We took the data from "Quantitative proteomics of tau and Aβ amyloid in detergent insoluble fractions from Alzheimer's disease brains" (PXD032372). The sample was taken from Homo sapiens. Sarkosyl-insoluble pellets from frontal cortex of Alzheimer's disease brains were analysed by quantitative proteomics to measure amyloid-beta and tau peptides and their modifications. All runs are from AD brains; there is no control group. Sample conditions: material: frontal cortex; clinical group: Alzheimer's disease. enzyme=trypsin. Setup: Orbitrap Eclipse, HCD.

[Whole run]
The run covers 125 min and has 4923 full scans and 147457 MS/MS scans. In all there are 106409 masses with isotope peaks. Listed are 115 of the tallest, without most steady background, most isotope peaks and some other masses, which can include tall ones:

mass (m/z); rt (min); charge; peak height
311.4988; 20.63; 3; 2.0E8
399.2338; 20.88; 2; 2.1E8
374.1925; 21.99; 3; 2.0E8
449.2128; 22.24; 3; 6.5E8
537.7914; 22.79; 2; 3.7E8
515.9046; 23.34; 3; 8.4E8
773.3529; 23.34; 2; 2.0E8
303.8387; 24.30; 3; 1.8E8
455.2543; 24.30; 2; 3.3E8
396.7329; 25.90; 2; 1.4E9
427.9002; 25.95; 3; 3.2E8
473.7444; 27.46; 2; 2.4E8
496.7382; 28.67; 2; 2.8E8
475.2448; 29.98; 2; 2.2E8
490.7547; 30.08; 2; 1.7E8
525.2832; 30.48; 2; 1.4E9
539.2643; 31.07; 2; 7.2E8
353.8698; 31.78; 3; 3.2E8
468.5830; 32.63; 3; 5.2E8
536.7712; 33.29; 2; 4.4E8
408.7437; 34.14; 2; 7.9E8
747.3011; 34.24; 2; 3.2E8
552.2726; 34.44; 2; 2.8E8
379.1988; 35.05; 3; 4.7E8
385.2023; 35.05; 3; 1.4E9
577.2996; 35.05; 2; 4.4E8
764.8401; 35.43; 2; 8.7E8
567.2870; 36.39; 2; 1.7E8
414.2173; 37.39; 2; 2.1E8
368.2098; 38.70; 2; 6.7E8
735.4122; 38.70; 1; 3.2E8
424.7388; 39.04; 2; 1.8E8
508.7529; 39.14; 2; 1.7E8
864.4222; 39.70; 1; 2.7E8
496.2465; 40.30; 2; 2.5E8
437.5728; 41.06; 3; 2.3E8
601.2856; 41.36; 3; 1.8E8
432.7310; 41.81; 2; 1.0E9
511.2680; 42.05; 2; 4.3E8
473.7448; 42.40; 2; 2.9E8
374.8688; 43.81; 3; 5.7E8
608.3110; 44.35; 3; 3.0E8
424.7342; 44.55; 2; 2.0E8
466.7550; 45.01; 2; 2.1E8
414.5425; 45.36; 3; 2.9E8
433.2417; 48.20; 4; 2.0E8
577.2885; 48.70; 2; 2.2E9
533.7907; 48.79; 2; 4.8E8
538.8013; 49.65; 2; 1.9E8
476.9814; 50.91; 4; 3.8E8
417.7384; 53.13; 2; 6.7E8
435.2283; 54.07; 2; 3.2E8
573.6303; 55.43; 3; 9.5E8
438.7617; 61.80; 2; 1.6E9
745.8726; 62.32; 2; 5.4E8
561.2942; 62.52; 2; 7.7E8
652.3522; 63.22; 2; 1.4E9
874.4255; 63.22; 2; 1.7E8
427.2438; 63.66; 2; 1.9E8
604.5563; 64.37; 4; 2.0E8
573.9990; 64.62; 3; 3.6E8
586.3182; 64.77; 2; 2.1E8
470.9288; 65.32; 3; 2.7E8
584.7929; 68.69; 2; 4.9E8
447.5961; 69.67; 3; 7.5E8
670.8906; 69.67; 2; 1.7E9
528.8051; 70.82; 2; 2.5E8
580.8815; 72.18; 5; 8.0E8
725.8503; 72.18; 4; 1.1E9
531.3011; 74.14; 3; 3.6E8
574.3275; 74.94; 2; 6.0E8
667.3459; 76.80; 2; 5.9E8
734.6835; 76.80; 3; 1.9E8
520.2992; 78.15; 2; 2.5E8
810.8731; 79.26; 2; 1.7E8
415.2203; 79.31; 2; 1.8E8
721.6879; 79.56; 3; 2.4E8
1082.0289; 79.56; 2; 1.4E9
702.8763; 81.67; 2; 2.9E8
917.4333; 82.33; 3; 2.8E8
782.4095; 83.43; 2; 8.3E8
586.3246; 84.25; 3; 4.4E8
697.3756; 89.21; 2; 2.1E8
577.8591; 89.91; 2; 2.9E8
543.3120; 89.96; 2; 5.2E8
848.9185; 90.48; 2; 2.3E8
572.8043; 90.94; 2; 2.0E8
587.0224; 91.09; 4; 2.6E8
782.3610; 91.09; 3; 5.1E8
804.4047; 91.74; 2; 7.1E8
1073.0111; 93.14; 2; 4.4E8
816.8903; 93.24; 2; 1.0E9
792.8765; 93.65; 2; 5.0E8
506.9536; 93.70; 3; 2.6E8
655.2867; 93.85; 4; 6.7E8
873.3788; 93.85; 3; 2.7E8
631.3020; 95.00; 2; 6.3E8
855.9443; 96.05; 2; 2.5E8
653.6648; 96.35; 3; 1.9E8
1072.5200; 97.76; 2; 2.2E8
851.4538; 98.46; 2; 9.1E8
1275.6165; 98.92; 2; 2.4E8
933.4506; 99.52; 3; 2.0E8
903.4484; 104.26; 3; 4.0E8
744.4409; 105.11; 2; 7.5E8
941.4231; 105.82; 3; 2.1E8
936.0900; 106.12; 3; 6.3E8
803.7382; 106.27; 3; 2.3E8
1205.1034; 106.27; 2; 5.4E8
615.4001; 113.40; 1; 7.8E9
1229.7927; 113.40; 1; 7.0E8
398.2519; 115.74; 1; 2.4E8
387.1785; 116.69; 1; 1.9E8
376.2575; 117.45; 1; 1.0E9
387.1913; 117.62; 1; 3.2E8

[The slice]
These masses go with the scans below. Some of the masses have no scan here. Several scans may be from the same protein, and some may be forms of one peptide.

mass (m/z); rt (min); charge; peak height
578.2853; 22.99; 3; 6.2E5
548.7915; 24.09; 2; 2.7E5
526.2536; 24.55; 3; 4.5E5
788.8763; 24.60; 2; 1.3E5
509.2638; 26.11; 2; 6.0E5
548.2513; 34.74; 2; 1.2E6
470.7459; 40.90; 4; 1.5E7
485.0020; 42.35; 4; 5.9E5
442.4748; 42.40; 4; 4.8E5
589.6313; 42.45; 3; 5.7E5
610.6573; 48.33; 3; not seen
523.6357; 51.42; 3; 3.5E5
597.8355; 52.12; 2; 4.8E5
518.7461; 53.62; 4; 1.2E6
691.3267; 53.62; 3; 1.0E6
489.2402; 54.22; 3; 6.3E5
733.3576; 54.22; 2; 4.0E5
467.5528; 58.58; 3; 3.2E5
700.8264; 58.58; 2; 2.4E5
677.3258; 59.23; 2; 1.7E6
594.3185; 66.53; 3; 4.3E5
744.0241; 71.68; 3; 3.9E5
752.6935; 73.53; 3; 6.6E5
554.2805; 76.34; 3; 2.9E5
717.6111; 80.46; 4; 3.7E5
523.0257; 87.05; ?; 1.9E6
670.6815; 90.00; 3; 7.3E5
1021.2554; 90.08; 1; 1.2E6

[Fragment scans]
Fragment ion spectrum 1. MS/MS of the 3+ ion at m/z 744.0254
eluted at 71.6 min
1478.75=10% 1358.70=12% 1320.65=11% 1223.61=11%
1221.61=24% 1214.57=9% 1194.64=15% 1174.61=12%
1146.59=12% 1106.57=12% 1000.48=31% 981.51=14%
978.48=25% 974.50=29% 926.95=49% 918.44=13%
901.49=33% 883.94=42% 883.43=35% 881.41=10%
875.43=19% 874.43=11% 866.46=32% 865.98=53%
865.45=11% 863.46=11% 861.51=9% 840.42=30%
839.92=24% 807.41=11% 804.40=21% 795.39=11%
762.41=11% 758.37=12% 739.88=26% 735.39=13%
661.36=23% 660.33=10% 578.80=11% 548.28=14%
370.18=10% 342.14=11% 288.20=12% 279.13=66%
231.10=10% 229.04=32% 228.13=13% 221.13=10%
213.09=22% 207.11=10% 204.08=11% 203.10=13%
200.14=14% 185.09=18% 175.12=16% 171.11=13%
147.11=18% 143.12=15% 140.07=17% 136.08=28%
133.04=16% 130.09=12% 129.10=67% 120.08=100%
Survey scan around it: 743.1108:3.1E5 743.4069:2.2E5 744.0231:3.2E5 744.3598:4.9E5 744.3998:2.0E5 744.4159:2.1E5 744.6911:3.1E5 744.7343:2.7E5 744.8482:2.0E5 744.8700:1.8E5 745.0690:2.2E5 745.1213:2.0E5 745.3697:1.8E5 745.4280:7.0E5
Fragment annotation:
imm. F 120.08
y1+ 175.12
a2+ 203.10
b2-H2O+ 213.09
b2+ 231.10
y2+ 288.20
y4+ 548.28
y13++ 739.88
y6+ 762.41
y14-H2O++ 795.39
y14++ 804.40
y15++ 839.92
y15++ isotope 840.42
y7+ 863.46
y16-H2O++ 874.43
y16++ 883.43
y16++ isotope 883.94
y17-NH3++ 918.44
y17++ 926.95
y8+ 978.48
y18++ 1000.48
y9+ 1106.57
y10+ 1221.61
y13+ 1478.75
Ranking:
  ETFSSAEGTVDKDTTIMELR - 99%
Protein: Transcriptional regulator ATRX (ATRX, P46100)

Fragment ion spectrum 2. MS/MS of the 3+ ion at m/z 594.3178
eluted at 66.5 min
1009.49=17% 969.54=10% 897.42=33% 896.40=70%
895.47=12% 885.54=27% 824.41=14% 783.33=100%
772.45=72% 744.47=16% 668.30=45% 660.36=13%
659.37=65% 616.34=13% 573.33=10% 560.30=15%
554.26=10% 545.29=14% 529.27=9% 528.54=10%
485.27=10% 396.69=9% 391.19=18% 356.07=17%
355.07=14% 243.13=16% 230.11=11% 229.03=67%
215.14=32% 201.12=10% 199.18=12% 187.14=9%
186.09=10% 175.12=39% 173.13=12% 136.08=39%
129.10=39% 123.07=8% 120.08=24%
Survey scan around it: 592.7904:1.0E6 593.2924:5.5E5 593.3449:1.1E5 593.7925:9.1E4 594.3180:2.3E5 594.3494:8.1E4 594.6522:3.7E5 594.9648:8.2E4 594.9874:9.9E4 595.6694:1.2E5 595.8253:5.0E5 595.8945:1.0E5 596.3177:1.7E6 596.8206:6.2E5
Fragment annotation:
imm. Y 136.08
internal-VT-CO 173.13
y1+ 175.12
internal-VT 201.12
y3+ 391.19
b5-H2O+ 485.27
y4+ 554.26
b6+ 560.30
b7+ 659.37
y5+ 668.30
b8+ 772.45
y6+ 783.33
b9+ 885.54
y7+ 896.40
y8+ 1009.49
Ranking:
  KVTSSGVLLLDNYTDR - 99%
Protein: 3',5'-cyclic-AMP phosphodiesterase 4B (PDE4B, Q07343)

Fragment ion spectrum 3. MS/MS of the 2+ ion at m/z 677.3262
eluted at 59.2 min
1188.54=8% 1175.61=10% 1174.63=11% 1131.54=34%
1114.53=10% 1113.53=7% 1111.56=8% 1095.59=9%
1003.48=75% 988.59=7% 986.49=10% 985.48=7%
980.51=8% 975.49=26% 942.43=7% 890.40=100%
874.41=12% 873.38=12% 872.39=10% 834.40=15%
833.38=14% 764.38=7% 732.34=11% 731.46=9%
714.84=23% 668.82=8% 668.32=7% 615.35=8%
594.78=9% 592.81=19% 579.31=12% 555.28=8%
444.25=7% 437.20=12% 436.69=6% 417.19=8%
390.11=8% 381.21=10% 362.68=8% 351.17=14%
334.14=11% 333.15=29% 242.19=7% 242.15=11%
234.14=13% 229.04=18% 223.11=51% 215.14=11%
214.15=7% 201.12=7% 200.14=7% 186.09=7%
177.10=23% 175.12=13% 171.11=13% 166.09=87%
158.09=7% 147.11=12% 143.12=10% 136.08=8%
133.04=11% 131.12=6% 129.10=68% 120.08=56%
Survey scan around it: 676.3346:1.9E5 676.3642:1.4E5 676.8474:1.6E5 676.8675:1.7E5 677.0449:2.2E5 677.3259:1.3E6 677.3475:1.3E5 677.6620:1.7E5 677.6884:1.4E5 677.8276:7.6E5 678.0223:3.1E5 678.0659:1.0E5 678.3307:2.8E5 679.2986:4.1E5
Fragment annotation:
imm. F 120.08
imm. C(cam) 133.04
internal-GL-CO 143.12
internal-QG-CO 158.09
y1+ 166.09
internal-GL 171.11
internal-QG 186.09
internal-LS 201.12
y2+ 223.11
internal-LQ 242.15
b2+ 242.19
y3-H2O+ 333.15
y3-NH3+ 334.14
y3+ 351.17
b7++ 417.19
b8-H2O++ 436.69
b8-NH3++ 437.20
b4+ 444.25
b5-NH3+ 555.28
b11++ 594.78
precursor-H2O++ 668.32
precursor-NH3++ 668.82
b6+ 732.34
b7+ 833.38
b8-H2O+ 872.39
b8-NH3+ 873.38
b8+ 890.40
a9+ 975.49
b9-H2O+ 985.48
b9+ 1003.48
b10-H2O+ 1113.53
b10-NH3+ 1114.53
b10+ 1131.54
b11+ 1188.54
Ranking:
  KLSDQC(+57.02)TGLQGF - 99%
Protein: Tubulin alpha-4A chain (TUBA4A, P68366)

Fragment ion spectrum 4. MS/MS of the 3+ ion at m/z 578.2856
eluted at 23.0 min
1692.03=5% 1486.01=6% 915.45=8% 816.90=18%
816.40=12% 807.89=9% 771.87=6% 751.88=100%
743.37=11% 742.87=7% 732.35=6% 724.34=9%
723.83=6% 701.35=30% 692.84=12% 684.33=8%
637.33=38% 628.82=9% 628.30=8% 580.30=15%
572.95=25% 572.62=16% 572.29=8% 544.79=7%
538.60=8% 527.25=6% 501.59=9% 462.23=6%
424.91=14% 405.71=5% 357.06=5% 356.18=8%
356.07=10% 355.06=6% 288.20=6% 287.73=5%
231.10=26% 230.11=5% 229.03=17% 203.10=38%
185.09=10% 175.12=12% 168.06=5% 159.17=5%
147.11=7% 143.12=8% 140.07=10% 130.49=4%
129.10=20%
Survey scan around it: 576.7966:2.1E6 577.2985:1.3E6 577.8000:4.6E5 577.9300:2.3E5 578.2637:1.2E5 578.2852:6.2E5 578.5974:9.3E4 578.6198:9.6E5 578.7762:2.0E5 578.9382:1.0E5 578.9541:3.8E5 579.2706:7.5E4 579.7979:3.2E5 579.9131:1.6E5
Fragment annotation:
y1+ 175.12
a2+ 203.10
internal-TQ 230.11
b2+ 231.10
y12+++ 501.59
y8++ 544.79
precursor-H2O+++ 572.29
precursor-H2O+++ isotope 572.62
y9++ 580.30
b11-H2O++ 628.30
y10-NH3++ 628.82
y10++ 637.33
y11-NH3++ 692.84
y11++ 701.35
y12-H2O++ 742.87
y12-NH3++ 743.37
y12++ 751.88
y13-NH3++ 807.89
y13++ 816.40
y13++ isotope 816.90
Ranking:
  TETQNALKEEEERR - 99%
Protein: Transcriptional regulator ATRX (ATRX, P46100)

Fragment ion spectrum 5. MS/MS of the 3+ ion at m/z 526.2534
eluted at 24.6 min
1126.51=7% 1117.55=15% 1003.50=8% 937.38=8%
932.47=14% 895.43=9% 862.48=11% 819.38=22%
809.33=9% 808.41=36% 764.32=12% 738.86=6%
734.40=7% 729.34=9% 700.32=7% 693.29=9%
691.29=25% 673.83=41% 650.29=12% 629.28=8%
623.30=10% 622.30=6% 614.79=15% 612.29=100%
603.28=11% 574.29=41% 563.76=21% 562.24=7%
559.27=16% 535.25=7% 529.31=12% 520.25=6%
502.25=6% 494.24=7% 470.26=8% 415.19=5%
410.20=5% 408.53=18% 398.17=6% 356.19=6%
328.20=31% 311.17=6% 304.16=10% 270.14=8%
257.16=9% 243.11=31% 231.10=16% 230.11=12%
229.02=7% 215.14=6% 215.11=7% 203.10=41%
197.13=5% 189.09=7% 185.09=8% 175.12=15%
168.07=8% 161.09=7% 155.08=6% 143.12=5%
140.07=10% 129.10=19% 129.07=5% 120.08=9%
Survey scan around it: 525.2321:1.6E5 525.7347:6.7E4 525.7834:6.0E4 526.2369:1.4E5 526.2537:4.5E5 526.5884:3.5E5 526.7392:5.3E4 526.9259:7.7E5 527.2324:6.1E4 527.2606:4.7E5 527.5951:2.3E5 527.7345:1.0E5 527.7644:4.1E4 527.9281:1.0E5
Relative to scan 4, this peptide measures about 156.10 Da lighter. Shared peaks include that scan's b2+ and y1+. Shifted by that mass, divided by the ion's charge: scan 4's y9++ to 502.25 (y8++ here), y10++ to 559.27 (y9++ here), y11++ to 623.30 (y10++ here), y12++ to 673.83 (y11++ here).
Fragment annotation:
y1+ 175.12
a2+ 203.10
b2+ 231.10
y2+ 304.16
y6++ 410.20
y3-H2O+ 415.19
y8++ 502.25
precursor-H2O+++ 520.25
y9++ 559.27
y4+ 562.24
b10-H2O++ 563.76
y10-NH3++ 614.79
y10++ 623.30
y11++ 673.83
y5+ 691.29
y12-H2O++ 729.34
y6+ 819.38
y7+ 932.47
y8+ 1003.50
y9+ 1117.55
Ranking:
  TETQNALKEEEER - 99%
Protein: Transcriptional regulator ATRX (ATRX, P46100)

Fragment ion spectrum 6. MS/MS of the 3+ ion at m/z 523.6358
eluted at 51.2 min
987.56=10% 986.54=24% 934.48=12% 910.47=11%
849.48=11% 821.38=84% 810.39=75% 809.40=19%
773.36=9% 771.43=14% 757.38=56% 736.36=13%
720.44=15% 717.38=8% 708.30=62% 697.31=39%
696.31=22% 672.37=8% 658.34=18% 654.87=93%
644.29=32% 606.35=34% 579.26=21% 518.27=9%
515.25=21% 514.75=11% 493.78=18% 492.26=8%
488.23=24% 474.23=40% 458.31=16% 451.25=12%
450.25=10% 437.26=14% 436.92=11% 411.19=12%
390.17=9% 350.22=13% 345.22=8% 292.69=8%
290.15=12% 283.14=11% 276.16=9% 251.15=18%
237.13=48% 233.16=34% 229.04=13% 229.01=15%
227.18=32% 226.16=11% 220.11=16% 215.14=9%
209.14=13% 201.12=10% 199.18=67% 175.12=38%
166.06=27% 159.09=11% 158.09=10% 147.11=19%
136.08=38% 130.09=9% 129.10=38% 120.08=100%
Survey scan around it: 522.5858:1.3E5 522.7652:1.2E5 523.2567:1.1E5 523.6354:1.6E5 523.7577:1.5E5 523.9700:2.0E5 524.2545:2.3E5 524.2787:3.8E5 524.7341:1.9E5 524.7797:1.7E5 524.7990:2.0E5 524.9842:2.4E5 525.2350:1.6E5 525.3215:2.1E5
Fragment annotation:
imm. F 120.08
imm. Y 136.08
y1-NH3+ 158.09
y1+ 175.12
a2+ 233.16
y3+ 345.22
y11+++ 436.92
b4-H2O+ 437.26
y4+ 458.31
internal-PKHE 492.26
y8++ 493.78
y10++ 606.35
y11++ 654.87
y6+ 720.44
y7+ 849.48
y8+ 986.54
Ranking:
  FLPPKHEYVLAVR - 99%
Protein: Transcriptional regulator ATRX (ATRX, P46100)

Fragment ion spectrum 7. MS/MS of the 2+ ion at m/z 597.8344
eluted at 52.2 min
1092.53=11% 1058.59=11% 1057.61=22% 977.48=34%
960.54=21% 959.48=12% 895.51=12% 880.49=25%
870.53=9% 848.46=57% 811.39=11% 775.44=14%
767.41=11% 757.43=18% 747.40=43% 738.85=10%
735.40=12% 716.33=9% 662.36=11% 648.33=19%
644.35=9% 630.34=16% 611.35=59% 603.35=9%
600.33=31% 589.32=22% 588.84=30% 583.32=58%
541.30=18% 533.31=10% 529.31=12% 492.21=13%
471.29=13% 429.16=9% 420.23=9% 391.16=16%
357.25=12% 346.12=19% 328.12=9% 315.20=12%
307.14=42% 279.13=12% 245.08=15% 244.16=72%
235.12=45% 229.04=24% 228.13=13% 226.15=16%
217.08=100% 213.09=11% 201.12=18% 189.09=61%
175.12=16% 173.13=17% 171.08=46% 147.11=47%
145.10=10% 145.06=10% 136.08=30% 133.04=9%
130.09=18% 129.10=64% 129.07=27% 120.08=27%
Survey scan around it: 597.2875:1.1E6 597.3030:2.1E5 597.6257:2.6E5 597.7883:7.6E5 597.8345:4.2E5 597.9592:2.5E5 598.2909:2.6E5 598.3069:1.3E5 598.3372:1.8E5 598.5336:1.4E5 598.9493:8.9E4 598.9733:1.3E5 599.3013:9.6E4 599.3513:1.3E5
Fragment annotation:
y1-H2O+ 129.10
y1-NH3+ 130.09
imm. C(cam) 133.04
y1+ 147.11
b2+ 235.12
y2+ 307.14
y3+ 420.23
y9++ 529.31
y4+ 533.31
precursor-H2O++ 588.84
precursor-NH3++ 589.32
b6-H2O+ 644.35
b6+ 662.36
b7-H2O+ 757.43
b7+ 775.44
b8-H2O+ 870.53
y9+ 1057.61
Ranking:
  HPSLQVLIC(+57.02)K - 99%
Protein: Transcriptional regulator ATRX (ATRX, P46100)
Another precursor seems to contribute: TDETFENLPK, 2+, precursor 597.29. Ions: b2+ 217.08, y2+ 244.16, b3+ 346.12, y3+ 357.25, y4+ 471.29, y5+ 600.33, y6+ 747.40

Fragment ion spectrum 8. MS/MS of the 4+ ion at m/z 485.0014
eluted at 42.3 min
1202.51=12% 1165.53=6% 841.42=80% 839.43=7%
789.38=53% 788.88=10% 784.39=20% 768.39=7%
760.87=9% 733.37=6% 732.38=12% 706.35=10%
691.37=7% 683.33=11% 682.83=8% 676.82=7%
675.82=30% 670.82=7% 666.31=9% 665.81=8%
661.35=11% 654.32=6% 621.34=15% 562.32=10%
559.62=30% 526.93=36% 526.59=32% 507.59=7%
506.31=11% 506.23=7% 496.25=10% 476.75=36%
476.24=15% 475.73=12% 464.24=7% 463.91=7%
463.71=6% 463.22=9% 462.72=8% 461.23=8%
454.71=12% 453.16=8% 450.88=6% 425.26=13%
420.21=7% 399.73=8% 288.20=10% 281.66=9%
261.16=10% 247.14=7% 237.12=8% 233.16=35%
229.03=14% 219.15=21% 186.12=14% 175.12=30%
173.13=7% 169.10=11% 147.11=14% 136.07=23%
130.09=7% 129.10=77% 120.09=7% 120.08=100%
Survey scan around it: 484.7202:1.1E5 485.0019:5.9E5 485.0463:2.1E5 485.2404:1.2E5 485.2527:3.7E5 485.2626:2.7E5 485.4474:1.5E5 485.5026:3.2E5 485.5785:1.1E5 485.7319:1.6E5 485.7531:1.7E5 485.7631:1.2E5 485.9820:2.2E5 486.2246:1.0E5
Fragment annotation:
imm. F 120.08
y1+ 175.12
a2+ 233.16
b2+ 261.16
y4++ 281.66
y2+ 288.20
y3+ 425.26
y10+++ 450.88
y7++ 461.23
y12+++ 507.59
y13+++ 526.59
y13+++ isotope 526.93
y14+++ 559.62
y4+ 562.32
y10++ 675.82
y5+ 691.37
y12++ 760.87
y13++ 789.38
y9+ 1165.53
Ranking:
  IFVGGIK(+57.02)EDTEEHHLR - 40%
  LFVGGIK(+57.02)EDTEEHHLR - 40%
  IFVGGIKE(+57.02)DTEEHHLR - 5%
Protein: Heterogeneous nuclear ribonucleoproteins A2/B1 (HNRNPA2B1, P22626) (or a close relative)

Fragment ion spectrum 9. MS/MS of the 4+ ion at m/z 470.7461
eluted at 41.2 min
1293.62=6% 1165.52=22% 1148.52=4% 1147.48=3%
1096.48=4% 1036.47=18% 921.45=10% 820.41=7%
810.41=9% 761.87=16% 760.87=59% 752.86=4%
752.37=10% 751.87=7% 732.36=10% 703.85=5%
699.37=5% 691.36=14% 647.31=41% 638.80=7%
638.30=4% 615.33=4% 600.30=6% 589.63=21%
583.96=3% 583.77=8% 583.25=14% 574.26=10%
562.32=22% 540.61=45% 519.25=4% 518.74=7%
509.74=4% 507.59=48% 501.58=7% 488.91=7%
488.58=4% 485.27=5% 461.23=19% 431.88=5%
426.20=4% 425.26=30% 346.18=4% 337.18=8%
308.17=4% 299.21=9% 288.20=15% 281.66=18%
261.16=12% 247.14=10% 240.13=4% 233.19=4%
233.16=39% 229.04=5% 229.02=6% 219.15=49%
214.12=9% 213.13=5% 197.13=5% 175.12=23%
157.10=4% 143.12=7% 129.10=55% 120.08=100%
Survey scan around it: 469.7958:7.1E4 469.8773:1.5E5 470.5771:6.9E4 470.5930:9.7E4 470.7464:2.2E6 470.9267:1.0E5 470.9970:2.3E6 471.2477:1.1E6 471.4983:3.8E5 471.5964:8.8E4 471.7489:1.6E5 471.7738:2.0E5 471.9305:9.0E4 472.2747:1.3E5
Fragment annotation:
imm. F 120.08
internal-VG-CO 129.10
internal-VG 157.10
y1+ 175.12
y3++ 213.13
internal-VGG 214.12
internal-FV-CO 219.15
a2+ 233.16
internal-FV 247.14
b2+ 261.16
y4++ 281.66
y2+ 288.20
internal-GIK 299.21
y5-H2O++ 337.18
y5++ 346.18
y3+ 425.26
y10+++ 431.88
y7++ 461.23
y12+++ 488.58
y13+++ 507.59
y8-H2O++ 509.74
y8++ 518.74
y14+++ 540.61
y4+ 562.32
y9-H2O++ 574.26
y9++ 583.25
y15+++ 589.63
y10-H2O++ 638.30
y10-NH3++ 638.80
y10++ 647.31
y5+ 691.36
y11++ 703.85
y12++ 732.36
y13-H2O++ 751.87
y13-H2O++ isotope 752.37
y13++ 760.87
y14++ 810.41
y6+ 820.41
y7+ 921.45
y8+ 1036.47
y9+ 1165.52
y10+ 1293.62
Ranking:
  IFVGGIKEDTEEHHLR - 50%
  LFVGGIKEDTEEHHLR - 50%
The sequence fits with Ile and with Leu.
Protein: Heterogeneous nuclear ribonucleoproteins A2/B1 (HNRNPA2B1, P22626) (or a close relative)

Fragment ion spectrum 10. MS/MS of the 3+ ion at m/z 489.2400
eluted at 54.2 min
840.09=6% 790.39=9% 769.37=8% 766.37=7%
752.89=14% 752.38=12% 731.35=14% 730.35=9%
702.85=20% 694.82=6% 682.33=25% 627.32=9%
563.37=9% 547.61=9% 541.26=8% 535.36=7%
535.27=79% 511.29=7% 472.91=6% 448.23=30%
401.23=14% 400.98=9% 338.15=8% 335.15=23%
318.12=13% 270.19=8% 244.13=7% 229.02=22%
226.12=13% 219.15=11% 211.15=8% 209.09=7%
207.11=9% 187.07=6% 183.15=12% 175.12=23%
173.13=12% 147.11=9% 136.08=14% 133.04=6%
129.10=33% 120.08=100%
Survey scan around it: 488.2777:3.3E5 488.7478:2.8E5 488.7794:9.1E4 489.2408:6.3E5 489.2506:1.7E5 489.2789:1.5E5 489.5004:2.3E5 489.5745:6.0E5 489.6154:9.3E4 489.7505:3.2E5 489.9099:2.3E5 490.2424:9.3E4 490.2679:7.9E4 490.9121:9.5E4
Fragment annotation:
imm. F 120.08
imm. C(cam) 133.04
y1+ 175.12
internal-PL-CO 183.15
internal-GE 187.07
internal-PL 211.15
b2-H2O+ 226.12
b2+ 244.13
y2-NH3+ 318.12
y2+ 335.15
y3+ 448.23
b5+ 511.29
y4+ 535.27
y5+ 682.33
b8-H2O+ 766.37
y6+ 769.37
Ranking:
  DKPLGEGSFSIC(+57.02)R - 99%
Protein: Ribosomal protein S6 kinase alpha-5 (RPS6KA5, O75582)

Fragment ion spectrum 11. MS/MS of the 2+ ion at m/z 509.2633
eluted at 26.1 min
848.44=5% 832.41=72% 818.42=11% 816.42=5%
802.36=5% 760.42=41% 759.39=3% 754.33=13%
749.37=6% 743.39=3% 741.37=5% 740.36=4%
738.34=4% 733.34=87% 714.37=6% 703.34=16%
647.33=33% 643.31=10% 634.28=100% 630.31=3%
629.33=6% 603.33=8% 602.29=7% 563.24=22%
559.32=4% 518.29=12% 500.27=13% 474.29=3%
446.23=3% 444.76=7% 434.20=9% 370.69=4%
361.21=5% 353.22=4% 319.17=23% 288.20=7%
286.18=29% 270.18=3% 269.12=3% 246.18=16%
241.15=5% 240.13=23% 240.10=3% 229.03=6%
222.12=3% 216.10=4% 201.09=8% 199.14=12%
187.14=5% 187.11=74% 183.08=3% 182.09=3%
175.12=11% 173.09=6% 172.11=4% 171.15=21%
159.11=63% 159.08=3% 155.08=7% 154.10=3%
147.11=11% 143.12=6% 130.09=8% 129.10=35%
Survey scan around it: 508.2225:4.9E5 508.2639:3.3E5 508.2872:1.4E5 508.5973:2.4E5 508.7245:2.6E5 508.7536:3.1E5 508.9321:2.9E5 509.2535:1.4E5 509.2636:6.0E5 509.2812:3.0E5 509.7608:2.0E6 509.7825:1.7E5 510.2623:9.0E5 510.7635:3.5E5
Fragment annotation:
y1-H2O+ 129.10
y1-NH3+ 130.09
y1+ 147.11
a2+ 172.11
b2-H2O+ 182.09
b2-NH3+ 183.08
y2+ 246.18
b3-H2O+ 269.12
y3+ 361.21
y4+ 474.29
y5+ 603.33
y6-NH3+ 714.37
b7-H2O+ 754.33
y7+ 818.42
Ranking:
  QASQELDVK - 90%
Protein: Transcriptional regulator ATRX (ATRX, P46100)
Another precursor seems to contribute: EKIETELR, 2+, precursor 509.28. Ions: y1+ 175.12, y2+ 288.20, b4+ 500.27, y4+ 518.29, y5+ 647.33, y6+ 760.42

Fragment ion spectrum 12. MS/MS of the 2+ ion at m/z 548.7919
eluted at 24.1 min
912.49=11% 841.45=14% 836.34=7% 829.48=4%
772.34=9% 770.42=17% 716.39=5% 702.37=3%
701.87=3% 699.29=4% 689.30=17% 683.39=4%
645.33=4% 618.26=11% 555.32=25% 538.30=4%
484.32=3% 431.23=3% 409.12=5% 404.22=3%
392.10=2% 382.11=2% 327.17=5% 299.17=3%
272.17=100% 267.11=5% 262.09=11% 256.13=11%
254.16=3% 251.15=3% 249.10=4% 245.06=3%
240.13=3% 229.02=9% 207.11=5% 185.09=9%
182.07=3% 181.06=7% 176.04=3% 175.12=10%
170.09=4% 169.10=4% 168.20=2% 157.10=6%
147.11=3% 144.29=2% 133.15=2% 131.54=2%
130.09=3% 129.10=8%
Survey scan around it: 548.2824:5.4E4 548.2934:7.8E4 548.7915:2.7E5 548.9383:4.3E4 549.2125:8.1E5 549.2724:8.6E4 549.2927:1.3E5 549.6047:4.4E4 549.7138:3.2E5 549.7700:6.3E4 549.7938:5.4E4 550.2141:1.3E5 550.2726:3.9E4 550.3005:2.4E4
Fragment annotation:
a2+ 157.10
y1+ 175.12
b2+ 185.09
internal-PAA 240.13
b3+ 256.13
a4+ 299.17
b4+ 327.17
y5-NH3+ 538.30
y5+ 555.32
y6+ 683.39
y7+ 770.42
y8+ 841.45
y9+ 912.49
Ranking:
  SPAASQPPVSR - 99%
Protein: 3',5'-cyclic-AMP phosphodiesterase 4B (PDE4B, Q07343)

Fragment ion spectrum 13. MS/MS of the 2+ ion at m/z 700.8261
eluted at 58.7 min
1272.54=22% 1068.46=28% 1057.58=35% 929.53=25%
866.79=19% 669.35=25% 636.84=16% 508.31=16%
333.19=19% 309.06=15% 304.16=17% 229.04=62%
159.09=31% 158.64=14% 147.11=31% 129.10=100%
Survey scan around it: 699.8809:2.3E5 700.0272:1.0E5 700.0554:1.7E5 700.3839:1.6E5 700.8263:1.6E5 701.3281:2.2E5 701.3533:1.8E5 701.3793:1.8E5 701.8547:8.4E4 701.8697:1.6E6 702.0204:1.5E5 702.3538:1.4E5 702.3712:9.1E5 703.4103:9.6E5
Fragment annotation:
y1-H2O+ 129.10
y1+ 147.11
imm. W 159.09
y2+ 333.19
b10+ 1068.46
y11+ 1272.54
Ranking:
  KGDFSFEGEAWK - 90%
Protein: Ribosomal protein S6 kinase alpha-5 (RPS6KA5, O75582)

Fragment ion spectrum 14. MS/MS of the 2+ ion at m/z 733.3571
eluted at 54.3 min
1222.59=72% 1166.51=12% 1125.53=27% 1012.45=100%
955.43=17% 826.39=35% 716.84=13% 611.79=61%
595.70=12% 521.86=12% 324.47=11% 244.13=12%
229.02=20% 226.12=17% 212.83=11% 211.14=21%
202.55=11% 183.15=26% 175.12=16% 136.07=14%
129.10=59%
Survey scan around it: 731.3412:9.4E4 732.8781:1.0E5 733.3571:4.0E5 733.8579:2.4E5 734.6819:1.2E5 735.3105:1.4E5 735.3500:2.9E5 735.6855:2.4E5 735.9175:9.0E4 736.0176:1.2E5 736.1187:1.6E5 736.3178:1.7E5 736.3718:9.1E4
Fragment annotation:
y1+ 175.12
internal-PL-CO 183.15
internal-PL 211.14
b2-H2O+ 226.12
b2+ 244.13
y11++ 611.79
y7+ 826.39
y8+ 955.43
y9+ 1012.45
y10+ 1125.53
y11+ 1222.59
Ranking:
  DKPLGEGSFSIC(+57.02)R - 99%
Protein: Ribosomal protein S6 kinase alpha-5 (RPS6KA5, O75582)

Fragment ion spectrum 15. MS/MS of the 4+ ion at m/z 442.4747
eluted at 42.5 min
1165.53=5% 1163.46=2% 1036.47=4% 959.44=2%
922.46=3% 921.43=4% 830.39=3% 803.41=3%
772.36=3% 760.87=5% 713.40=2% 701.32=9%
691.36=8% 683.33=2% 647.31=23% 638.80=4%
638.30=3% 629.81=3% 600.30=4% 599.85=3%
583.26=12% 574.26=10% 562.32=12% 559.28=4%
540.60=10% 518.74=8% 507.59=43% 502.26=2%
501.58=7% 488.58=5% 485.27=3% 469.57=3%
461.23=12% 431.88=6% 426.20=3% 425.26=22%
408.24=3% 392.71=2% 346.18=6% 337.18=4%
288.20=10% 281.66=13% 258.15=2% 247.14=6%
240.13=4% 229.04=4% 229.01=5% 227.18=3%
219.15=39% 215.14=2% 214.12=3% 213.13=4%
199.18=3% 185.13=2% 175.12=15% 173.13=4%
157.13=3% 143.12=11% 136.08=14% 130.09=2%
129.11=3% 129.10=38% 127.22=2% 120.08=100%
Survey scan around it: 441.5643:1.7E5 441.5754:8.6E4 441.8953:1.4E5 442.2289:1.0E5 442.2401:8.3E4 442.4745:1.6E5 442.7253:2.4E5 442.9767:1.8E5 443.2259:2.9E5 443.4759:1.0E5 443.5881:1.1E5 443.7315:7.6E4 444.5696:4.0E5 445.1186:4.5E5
Fragment annotation:
imm. F 120.08
imm. R 129.11
y1+ 175.12
y3++ 213.13
internal-VGG 214.12
a2+ 219.15
internal-KE-H2O 240.13
b2+ 247.14
internal-KE 258.15
y4++ 281.66
y2+ 288.20
y5-H2O++ 337.18
y5++ 346.18
y3-NH3+ 408.24
y3+ 425.26
y10+++ 431.88
y7++ 461.23
y11+++ 469.57
y12+++ 488.58
y13+++ 507.59
y8++ 518.74
y14+++ 540.60
y4+ 562.32
y9-H2O++ 574.26
y9++ 583.26
y10-H2O++ 638.30
y10-NH3++ 638.80
y10++ 647.31
y5+ 691.36
b7-H2O+ 713.40
y13++ 760.87
y8+ 1036.47
y9+ 1165.53
Ranking:
  FVGGIKEDTEEHHLR - 99%
Protein: Heterogeneous nuclear ribonucleoproteins A2/B1 (HNRNPA2B1, P22626) (or a close relative)

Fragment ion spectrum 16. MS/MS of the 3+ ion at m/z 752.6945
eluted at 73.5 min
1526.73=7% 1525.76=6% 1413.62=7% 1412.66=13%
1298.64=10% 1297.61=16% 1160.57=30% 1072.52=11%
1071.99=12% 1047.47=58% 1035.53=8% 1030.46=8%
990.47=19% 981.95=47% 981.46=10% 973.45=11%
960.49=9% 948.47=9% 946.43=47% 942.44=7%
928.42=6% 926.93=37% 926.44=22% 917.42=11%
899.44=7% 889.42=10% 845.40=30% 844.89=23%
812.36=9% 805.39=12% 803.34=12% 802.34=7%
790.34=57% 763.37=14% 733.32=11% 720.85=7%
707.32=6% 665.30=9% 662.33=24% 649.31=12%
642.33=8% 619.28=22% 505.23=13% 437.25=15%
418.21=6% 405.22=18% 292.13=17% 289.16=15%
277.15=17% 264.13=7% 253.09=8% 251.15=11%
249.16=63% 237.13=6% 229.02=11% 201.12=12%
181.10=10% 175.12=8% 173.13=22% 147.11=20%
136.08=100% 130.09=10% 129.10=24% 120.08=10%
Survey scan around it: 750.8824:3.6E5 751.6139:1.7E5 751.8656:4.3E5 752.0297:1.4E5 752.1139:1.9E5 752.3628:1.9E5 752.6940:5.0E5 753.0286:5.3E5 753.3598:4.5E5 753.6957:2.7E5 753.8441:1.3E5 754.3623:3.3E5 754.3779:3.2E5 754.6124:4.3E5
Fragment annotation:
imm. Y 136.08
y1+ 175.12
a2+ 249.16
internal-HL 251.15
internal-DH 253.09
internal-YQ-CO 264.13
b2+ 277.15
y3+ 289.16
internal-YQ 292.13
b3+ 405.22
y4+ 418.21
y5+ 505.23
y6+ 619.28
y13++ 649.31
y7+ 733.32
y15++ 763.37
y8+ 790.34
y16++ 844.89
y16++ isotope 845.40
y9+ 889.42
y17-H2O++ 917.42
y17++ 926.44
y10-H2O+ 928.42
b7-NH3+ 942.44
y10+ 946.43
y18-H2O++ 981.46
y18-NH3++ 981.95
y18++ 990.47
y11-NH3+ 1030.46
y11+ 1047.47
y19++ 1071.99
y12+ 1160.57
y13+ 1297.61
y14+ 1412.66
y15+ 1525.76
Ranking:
  LYQYYLDHLTGVGNNSEGGR - 99%
Protein: Transcriptional regulator ATRX (ATRX, P46100)

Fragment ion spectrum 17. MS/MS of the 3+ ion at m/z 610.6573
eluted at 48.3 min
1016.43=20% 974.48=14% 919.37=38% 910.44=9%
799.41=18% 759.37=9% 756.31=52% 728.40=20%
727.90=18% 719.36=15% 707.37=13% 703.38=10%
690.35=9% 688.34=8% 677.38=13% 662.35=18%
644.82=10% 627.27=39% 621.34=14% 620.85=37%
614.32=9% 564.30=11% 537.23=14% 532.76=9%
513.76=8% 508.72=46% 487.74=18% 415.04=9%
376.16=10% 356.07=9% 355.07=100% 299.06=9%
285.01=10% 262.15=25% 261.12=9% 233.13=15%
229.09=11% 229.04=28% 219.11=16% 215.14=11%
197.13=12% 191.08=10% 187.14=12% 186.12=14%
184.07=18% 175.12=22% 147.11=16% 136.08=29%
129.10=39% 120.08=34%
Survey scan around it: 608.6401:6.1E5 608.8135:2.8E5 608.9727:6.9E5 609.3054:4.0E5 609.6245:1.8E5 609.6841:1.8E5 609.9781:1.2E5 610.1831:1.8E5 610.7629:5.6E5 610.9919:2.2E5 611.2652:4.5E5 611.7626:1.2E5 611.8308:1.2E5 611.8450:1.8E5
Fragment annotation:
imm. F 120.08
y1+ 175.12
b2+ 229.09
b3+ 376.16
y10++ 564.30
y11++ 620.85
y6+ 662.35
y12++ 677.38
b6+ 703.38
b13++ 707.37
y13++ 727.90
y13++ isotope 728.40
y7+ 799.41
Ranking:
  NNFTILTNLHGTSNKR - 99%
Protein: 3',5'-cyclic-AMP phosphodiesterase 4B (PDE4B, Q07343)

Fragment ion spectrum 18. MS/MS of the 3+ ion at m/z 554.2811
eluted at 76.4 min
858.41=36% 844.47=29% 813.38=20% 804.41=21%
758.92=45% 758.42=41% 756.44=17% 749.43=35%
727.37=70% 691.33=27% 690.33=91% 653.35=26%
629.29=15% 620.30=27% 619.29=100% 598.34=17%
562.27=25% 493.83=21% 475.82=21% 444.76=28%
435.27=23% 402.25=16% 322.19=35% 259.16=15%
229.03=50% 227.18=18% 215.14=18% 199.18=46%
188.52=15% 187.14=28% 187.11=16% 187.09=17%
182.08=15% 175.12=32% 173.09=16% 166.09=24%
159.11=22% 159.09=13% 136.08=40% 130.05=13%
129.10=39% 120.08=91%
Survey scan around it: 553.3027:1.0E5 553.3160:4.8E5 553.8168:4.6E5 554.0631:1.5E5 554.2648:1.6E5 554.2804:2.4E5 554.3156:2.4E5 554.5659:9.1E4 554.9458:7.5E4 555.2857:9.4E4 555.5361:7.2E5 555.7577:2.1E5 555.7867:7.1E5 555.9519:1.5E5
Fragment annotation:
imm. Y 136.08
y1+ 175.12
b3+ 322.19
y3+ 402.25
b4+ 435.27
y4+ 562.27
b5+ 598.34
y5+ 619.29
y6+ 690.33
b6+ 727.37
b7+ 858.41
Ranking:
  AHILYEMLAGC(+57.02)VQR - 99%
Protein: Transcriptional regulator ATRX (ATRX, P46100)

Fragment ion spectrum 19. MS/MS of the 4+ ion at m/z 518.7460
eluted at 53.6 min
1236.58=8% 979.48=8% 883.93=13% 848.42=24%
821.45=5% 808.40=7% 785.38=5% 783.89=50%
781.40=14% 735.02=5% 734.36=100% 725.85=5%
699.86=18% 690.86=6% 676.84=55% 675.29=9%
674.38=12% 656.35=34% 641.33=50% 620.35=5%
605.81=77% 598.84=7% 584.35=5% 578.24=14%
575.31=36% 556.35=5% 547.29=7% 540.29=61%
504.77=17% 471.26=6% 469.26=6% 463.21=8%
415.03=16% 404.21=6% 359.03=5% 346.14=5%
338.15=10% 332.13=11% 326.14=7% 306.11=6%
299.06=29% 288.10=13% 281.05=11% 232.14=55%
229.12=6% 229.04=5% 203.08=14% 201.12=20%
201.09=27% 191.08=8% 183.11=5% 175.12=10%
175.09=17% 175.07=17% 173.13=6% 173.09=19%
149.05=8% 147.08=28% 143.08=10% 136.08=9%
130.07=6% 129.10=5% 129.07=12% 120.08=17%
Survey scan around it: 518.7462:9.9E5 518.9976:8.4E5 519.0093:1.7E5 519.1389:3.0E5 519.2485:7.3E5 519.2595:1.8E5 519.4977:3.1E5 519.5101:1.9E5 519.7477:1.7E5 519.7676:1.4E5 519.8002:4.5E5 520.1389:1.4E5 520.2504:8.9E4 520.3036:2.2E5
Fragment annotation:
internal-AA 143.08
a2+ 147.08
internal-AE-CO 173.09
internal-SI-CO 173.13
b2+ 175.07
internal-MA-CO 175.09
y1+ 175.12
internal-SI-H2O 183.11
internal-AE 201.09
internal-SI 201.12
internal-MA 203.08
internal-EV 229.12
y2+ 232.14
b3-H2O+ 288.10
b3+ 306.11
internal-MAE 332.13
y11+++ 404.21
y8++ 469.26
y9++ 504.77
y10++ 540.29
y5+ 547.29
y11++ 605.81
y12++ 641.33
y13++ 676.84
y14-NH3++ 725.85
y14++ 734.36
y7+ 781.40
y15++ 783.89
y16++ 848.42
y17++ 883.93
Ranking:
  SSMAEVDAAMAARPHSIDGR - 99%
Protein: Heterogeneous nuclear ribonucleoproteins A2/B1 (HNRNPA2B1, P22626)

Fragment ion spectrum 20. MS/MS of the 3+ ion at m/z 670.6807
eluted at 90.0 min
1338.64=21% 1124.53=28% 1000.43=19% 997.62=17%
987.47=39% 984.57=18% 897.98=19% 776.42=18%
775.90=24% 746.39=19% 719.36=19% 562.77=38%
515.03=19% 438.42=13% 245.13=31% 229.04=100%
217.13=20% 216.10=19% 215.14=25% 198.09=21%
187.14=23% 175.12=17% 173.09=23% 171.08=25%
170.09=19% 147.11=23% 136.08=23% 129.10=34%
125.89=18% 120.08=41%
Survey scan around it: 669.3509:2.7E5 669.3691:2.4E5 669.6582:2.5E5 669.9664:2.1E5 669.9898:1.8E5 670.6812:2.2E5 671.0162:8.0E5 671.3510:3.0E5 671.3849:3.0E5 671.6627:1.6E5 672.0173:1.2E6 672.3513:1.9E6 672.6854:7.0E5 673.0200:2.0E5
Fragment annotation:
imm. F 120.08
y1-H2O+ 129.10
imm. Y 136.08
y1+ 147.11
internal-TL-CO 187.14
b2-H2O+ 198.09
internal-TL 215.14
b2+ 216.10
internal-PF-CO 217.13
internal-PF 245.13
y9++ 562.77
y12++ 719.36
y13++ 775.90
y15++ 897.98
y8+ 987.47
y9+ 1124.53
y11+ 1338.64
Ranking:
  QSPFLVTLHYAFQTETK - 90%
Protein: Ribosomal protein S6 kinase alpha-5 (RPS6KA5, O75582)

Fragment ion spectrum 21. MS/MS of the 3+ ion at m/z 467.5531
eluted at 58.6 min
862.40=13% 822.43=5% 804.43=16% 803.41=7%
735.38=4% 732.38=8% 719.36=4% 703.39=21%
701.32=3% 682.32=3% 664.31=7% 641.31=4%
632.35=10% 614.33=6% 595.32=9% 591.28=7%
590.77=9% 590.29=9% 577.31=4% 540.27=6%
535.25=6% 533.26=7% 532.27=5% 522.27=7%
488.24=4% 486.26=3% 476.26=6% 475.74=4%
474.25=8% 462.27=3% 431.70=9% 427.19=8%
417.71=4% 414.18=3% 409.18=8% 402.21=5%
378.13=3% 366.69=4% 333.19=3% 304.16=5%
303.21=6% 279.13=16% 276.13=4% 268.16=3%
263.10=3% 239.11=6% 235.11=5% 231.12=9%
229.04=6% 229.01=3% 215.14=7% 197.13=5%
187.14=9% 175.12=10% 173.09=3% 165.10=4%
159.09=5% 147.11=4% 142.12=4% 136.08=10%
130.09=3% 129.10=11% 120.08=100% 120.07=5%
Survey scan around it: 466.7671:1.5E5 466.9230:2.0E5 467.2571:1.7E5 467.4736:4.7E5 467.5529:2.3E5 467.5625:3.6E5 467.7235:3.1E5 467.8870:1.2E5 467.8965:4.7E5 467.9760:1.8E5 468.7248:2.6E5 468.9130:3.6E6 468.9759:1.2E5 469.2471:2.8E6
Fragment annotation:
imm. F 120.08
y1-H2O+ 129.10
y1-NH3+ 130.09
y1+ 147.11
imm. W 159.09
y2+ 333.19
y4+ 533.26
b5+ 535.25
y5+ 590.29
b6-H2O+ 664.31
b6+ 682.32
y6-H2O+ 701.32
Ranking:
  KGDFSFEGEAWK - 99%
Protein: Ribosomal protein S6 kinase alpha-5 (RPS6KA5, O75582)
Another precursor seems to contribute: HTTSIFDDFAHYEKR, 4+, precursor 467.47. Ions: y1+ 175.12, b2+ 239.11, y2+ 303.21, b4+ 427.19, b5+ 540.27, y4+ 595.32, y5+ 732.38, y6+ 803.41

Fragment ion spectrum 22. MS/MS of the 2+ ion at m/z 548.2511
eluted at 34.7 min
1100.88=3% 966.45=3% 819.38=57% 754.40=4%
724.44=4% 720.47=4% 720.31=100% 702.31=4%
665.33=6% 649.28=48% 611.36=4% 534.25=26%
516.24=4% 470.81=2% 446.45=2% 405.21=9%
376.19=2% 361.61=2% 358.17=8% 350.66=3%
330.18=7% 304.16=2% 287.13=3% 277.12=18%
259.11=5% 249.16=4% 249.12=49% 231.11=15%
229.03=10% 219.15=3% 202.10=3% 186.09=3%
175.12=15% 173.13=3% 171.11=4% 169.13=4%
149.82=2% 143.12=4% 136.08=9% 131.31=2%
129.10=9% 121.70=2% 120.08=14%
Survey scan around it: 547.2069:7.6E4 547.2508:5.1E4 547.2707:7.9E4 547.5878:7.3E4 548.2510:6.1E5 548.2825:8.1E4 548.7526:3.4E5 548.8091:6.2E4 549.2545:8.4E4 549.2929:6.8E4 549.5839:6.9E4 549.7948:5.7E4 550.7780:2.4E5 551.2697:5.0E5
Fragment annotation:
imm. F 120.08
internal-VA-CO 143.12
internal-VA 171.11
y1+ 175.12
a2+ 249.12
b2-H2O+ 259.11
b2+ 277.12
y2-NH3+ 287.13
y2+ 304.16
b3-H2O+ 358.17
b3+ 376.19
y3+ 405.21
y4-H2O+ 516.24
y4+ 534.25
y5+ 649.28
y6-H2O+ 702.31
y6+ 720.31
y7+ 819.38
y8+ 966.45
Ranking:
  EFVADETER - 99%
Protein: Ribosomal protein S6 kinase alpha-5 (RPS6KA5, O75582)

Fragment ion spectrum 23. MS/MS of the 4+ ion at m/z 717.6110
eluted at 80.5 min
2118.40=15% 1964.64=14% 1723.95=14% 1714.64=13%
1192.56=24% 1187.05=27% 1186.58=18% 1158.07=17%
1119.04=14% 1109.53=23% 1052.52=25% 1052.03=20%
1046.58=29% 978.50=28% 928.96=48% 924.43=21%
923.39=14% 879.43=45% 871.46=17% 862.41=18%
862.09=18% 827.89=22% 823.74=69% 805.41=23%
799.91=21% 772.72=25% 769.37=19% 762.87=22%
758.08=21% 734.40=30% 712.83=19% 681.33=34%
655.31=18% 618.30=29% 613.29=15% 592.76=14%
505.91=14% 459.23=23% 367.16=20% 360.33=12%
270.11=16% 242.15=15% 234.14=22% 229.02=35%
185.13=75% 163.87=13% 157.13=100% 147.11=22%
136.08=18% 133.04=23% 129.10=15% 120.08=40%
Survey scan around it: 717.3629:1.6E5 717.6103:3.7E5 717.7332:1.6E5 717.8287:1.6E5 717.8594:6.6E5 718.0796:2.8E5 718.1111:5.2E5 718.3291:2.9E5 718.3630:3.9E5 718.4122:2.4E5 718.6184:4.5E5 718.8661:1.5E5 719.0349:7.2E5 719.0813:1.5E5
Fragment annotation:
imm. F 120.08
y1-H2O+ 129.10
imm. C(cam) 133.04
y1+ 147.11
a2+ 157.13
b2+ 185.13
y2+ 234.14
internal-DPG 270.11
internal-DPGP 367.16
internal-PGPDFV 613.29
b21+++ 769.37
y8+ 805.41
y23+++ 823.74
y24+++ 862.09
y16++ 879.43
y17++ 928.96
y18++ 978.50
y10+ 1046.58
y19++ 1052.03
y20++ 1109.53
y21++ 1158.07
y22++ 1186.58
Ranking:
  ALVDPGPDFVVC(+57.02)DEGHILKNEASAVSK - 99%
Protein: Transcriptional regulator ATRX (ATRX, P46100)

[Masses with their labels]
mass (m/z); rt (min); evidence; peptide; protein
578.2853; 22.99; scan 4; TETQNALKEEEERR; ATRX
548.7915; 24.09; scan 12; SPAASQPPVSR; PDE4B
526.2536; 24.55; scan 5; TETQNALKEEEER; ATRX
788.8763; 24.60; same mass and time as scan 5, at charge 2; TETQNALKEEEER; ATRX
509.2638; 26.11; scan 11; QASQELDVK; ATRX
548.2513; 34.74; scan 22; EFVADETER; RPS6KA5
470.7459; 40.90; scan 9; IFVGGIKEDTEEHHLR (I or L uncertain); HNRNPA2B1 (or a close relative)
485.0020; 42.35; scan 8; IFVGGIK(+57.02)EDTEEHHLR (site uncertain); HNRNPA2B1 (or a close relative)
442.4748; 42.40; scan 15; FVGGIKEDTEEHHLR; HNRNPA2B1 (or a close relative)
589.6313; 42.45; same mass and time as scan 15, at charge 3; FVGGIKEDTEEHHLR; HNRNPA2B1 (or a close relative)
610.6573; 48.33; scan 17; NNFTILTNLHGTSNKR; PDE4B
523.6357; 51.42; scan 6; FLPPKHEYVLAVR; ATRX
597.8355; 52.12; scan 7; HPSLQVLIC(+57.02)K; ATRX
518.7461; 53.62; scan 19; SSMAEVDAAMAARPHSIDGR; HNRNPA2B1
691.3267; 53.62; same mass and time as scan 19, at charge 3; SSMAEVDAAMAARPHSIDGR; HNRNPA2B1
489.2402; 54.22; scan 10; DKPLGEGSFSIC(+57.02)R; RPS6KA5
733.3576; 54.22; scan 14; DKPLGEGSFSIC(+57.02)R; RPS6KA5
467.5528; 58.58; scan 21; KGDFSFEGEAWK; RPS6KA5
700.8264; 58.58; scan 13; KGDFSFEGEAWK; RPS6KA5
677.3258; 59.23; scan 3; KLSDQC(+57.02)TGLQGF; TUBA4A
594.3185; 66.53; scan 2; KVTSSGVLLLDNYTDR; PDE4B
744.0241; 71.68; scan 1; ETFSSAEGTVDKDTTIMELR; ATRX
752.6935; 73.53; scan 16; LYQYYLDHLTGVGNNSEGGR; ATRX
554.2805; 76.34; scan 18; AHILYEMLAGC(+57.02)VQR; ATRX
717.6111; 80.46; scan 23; ALVDPGPDFVVC(+57.02)DEGHILKNEASAVSK; ATRX
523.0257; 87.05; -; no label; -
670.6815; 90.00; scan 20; QSPFLVTLHYAFQTETK; RPS6KA5
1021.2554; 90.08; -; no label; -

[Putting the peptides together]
- Scans 1, 4, 5, 6, 7, 11, 16, 18 and 23: 9 peptides of Transcriptional regulator ATRX (ATRX, P46100). These scans cover residues 189-198, 886-905, 1491-1504, 1707-1733, 1804-1817, 1826-1838, 1846-1865 and 2377-2385 of its 2492 residues.
- Scans 2, 12 and 17: 3 peptides of 3',5'-cyclic-AMP phosphodiesterase 4B (PDE4B, Q07343). These scans cover residues 181-207 and 537-552 of its 736 residues.
- Scans 8, 9, 15 and 19: 3 peptides of Heterogeneous nuclear ribonucleoproteins A2/B1 (HNRNPA2B1, P22626). These scans cover residues 70-89 and 114-129 of its 353 residues. 2 of the peptides could also come from a close relative.
- Scans 10, 13, 14, 20, 21 and 22: 4 peptides of Ribosomal protein S6 kinase alpha-5 (RPS6KA5, O75582). These scans cover residues 110-126, 201-209, 429-441 and 643-654 of its 802 residues.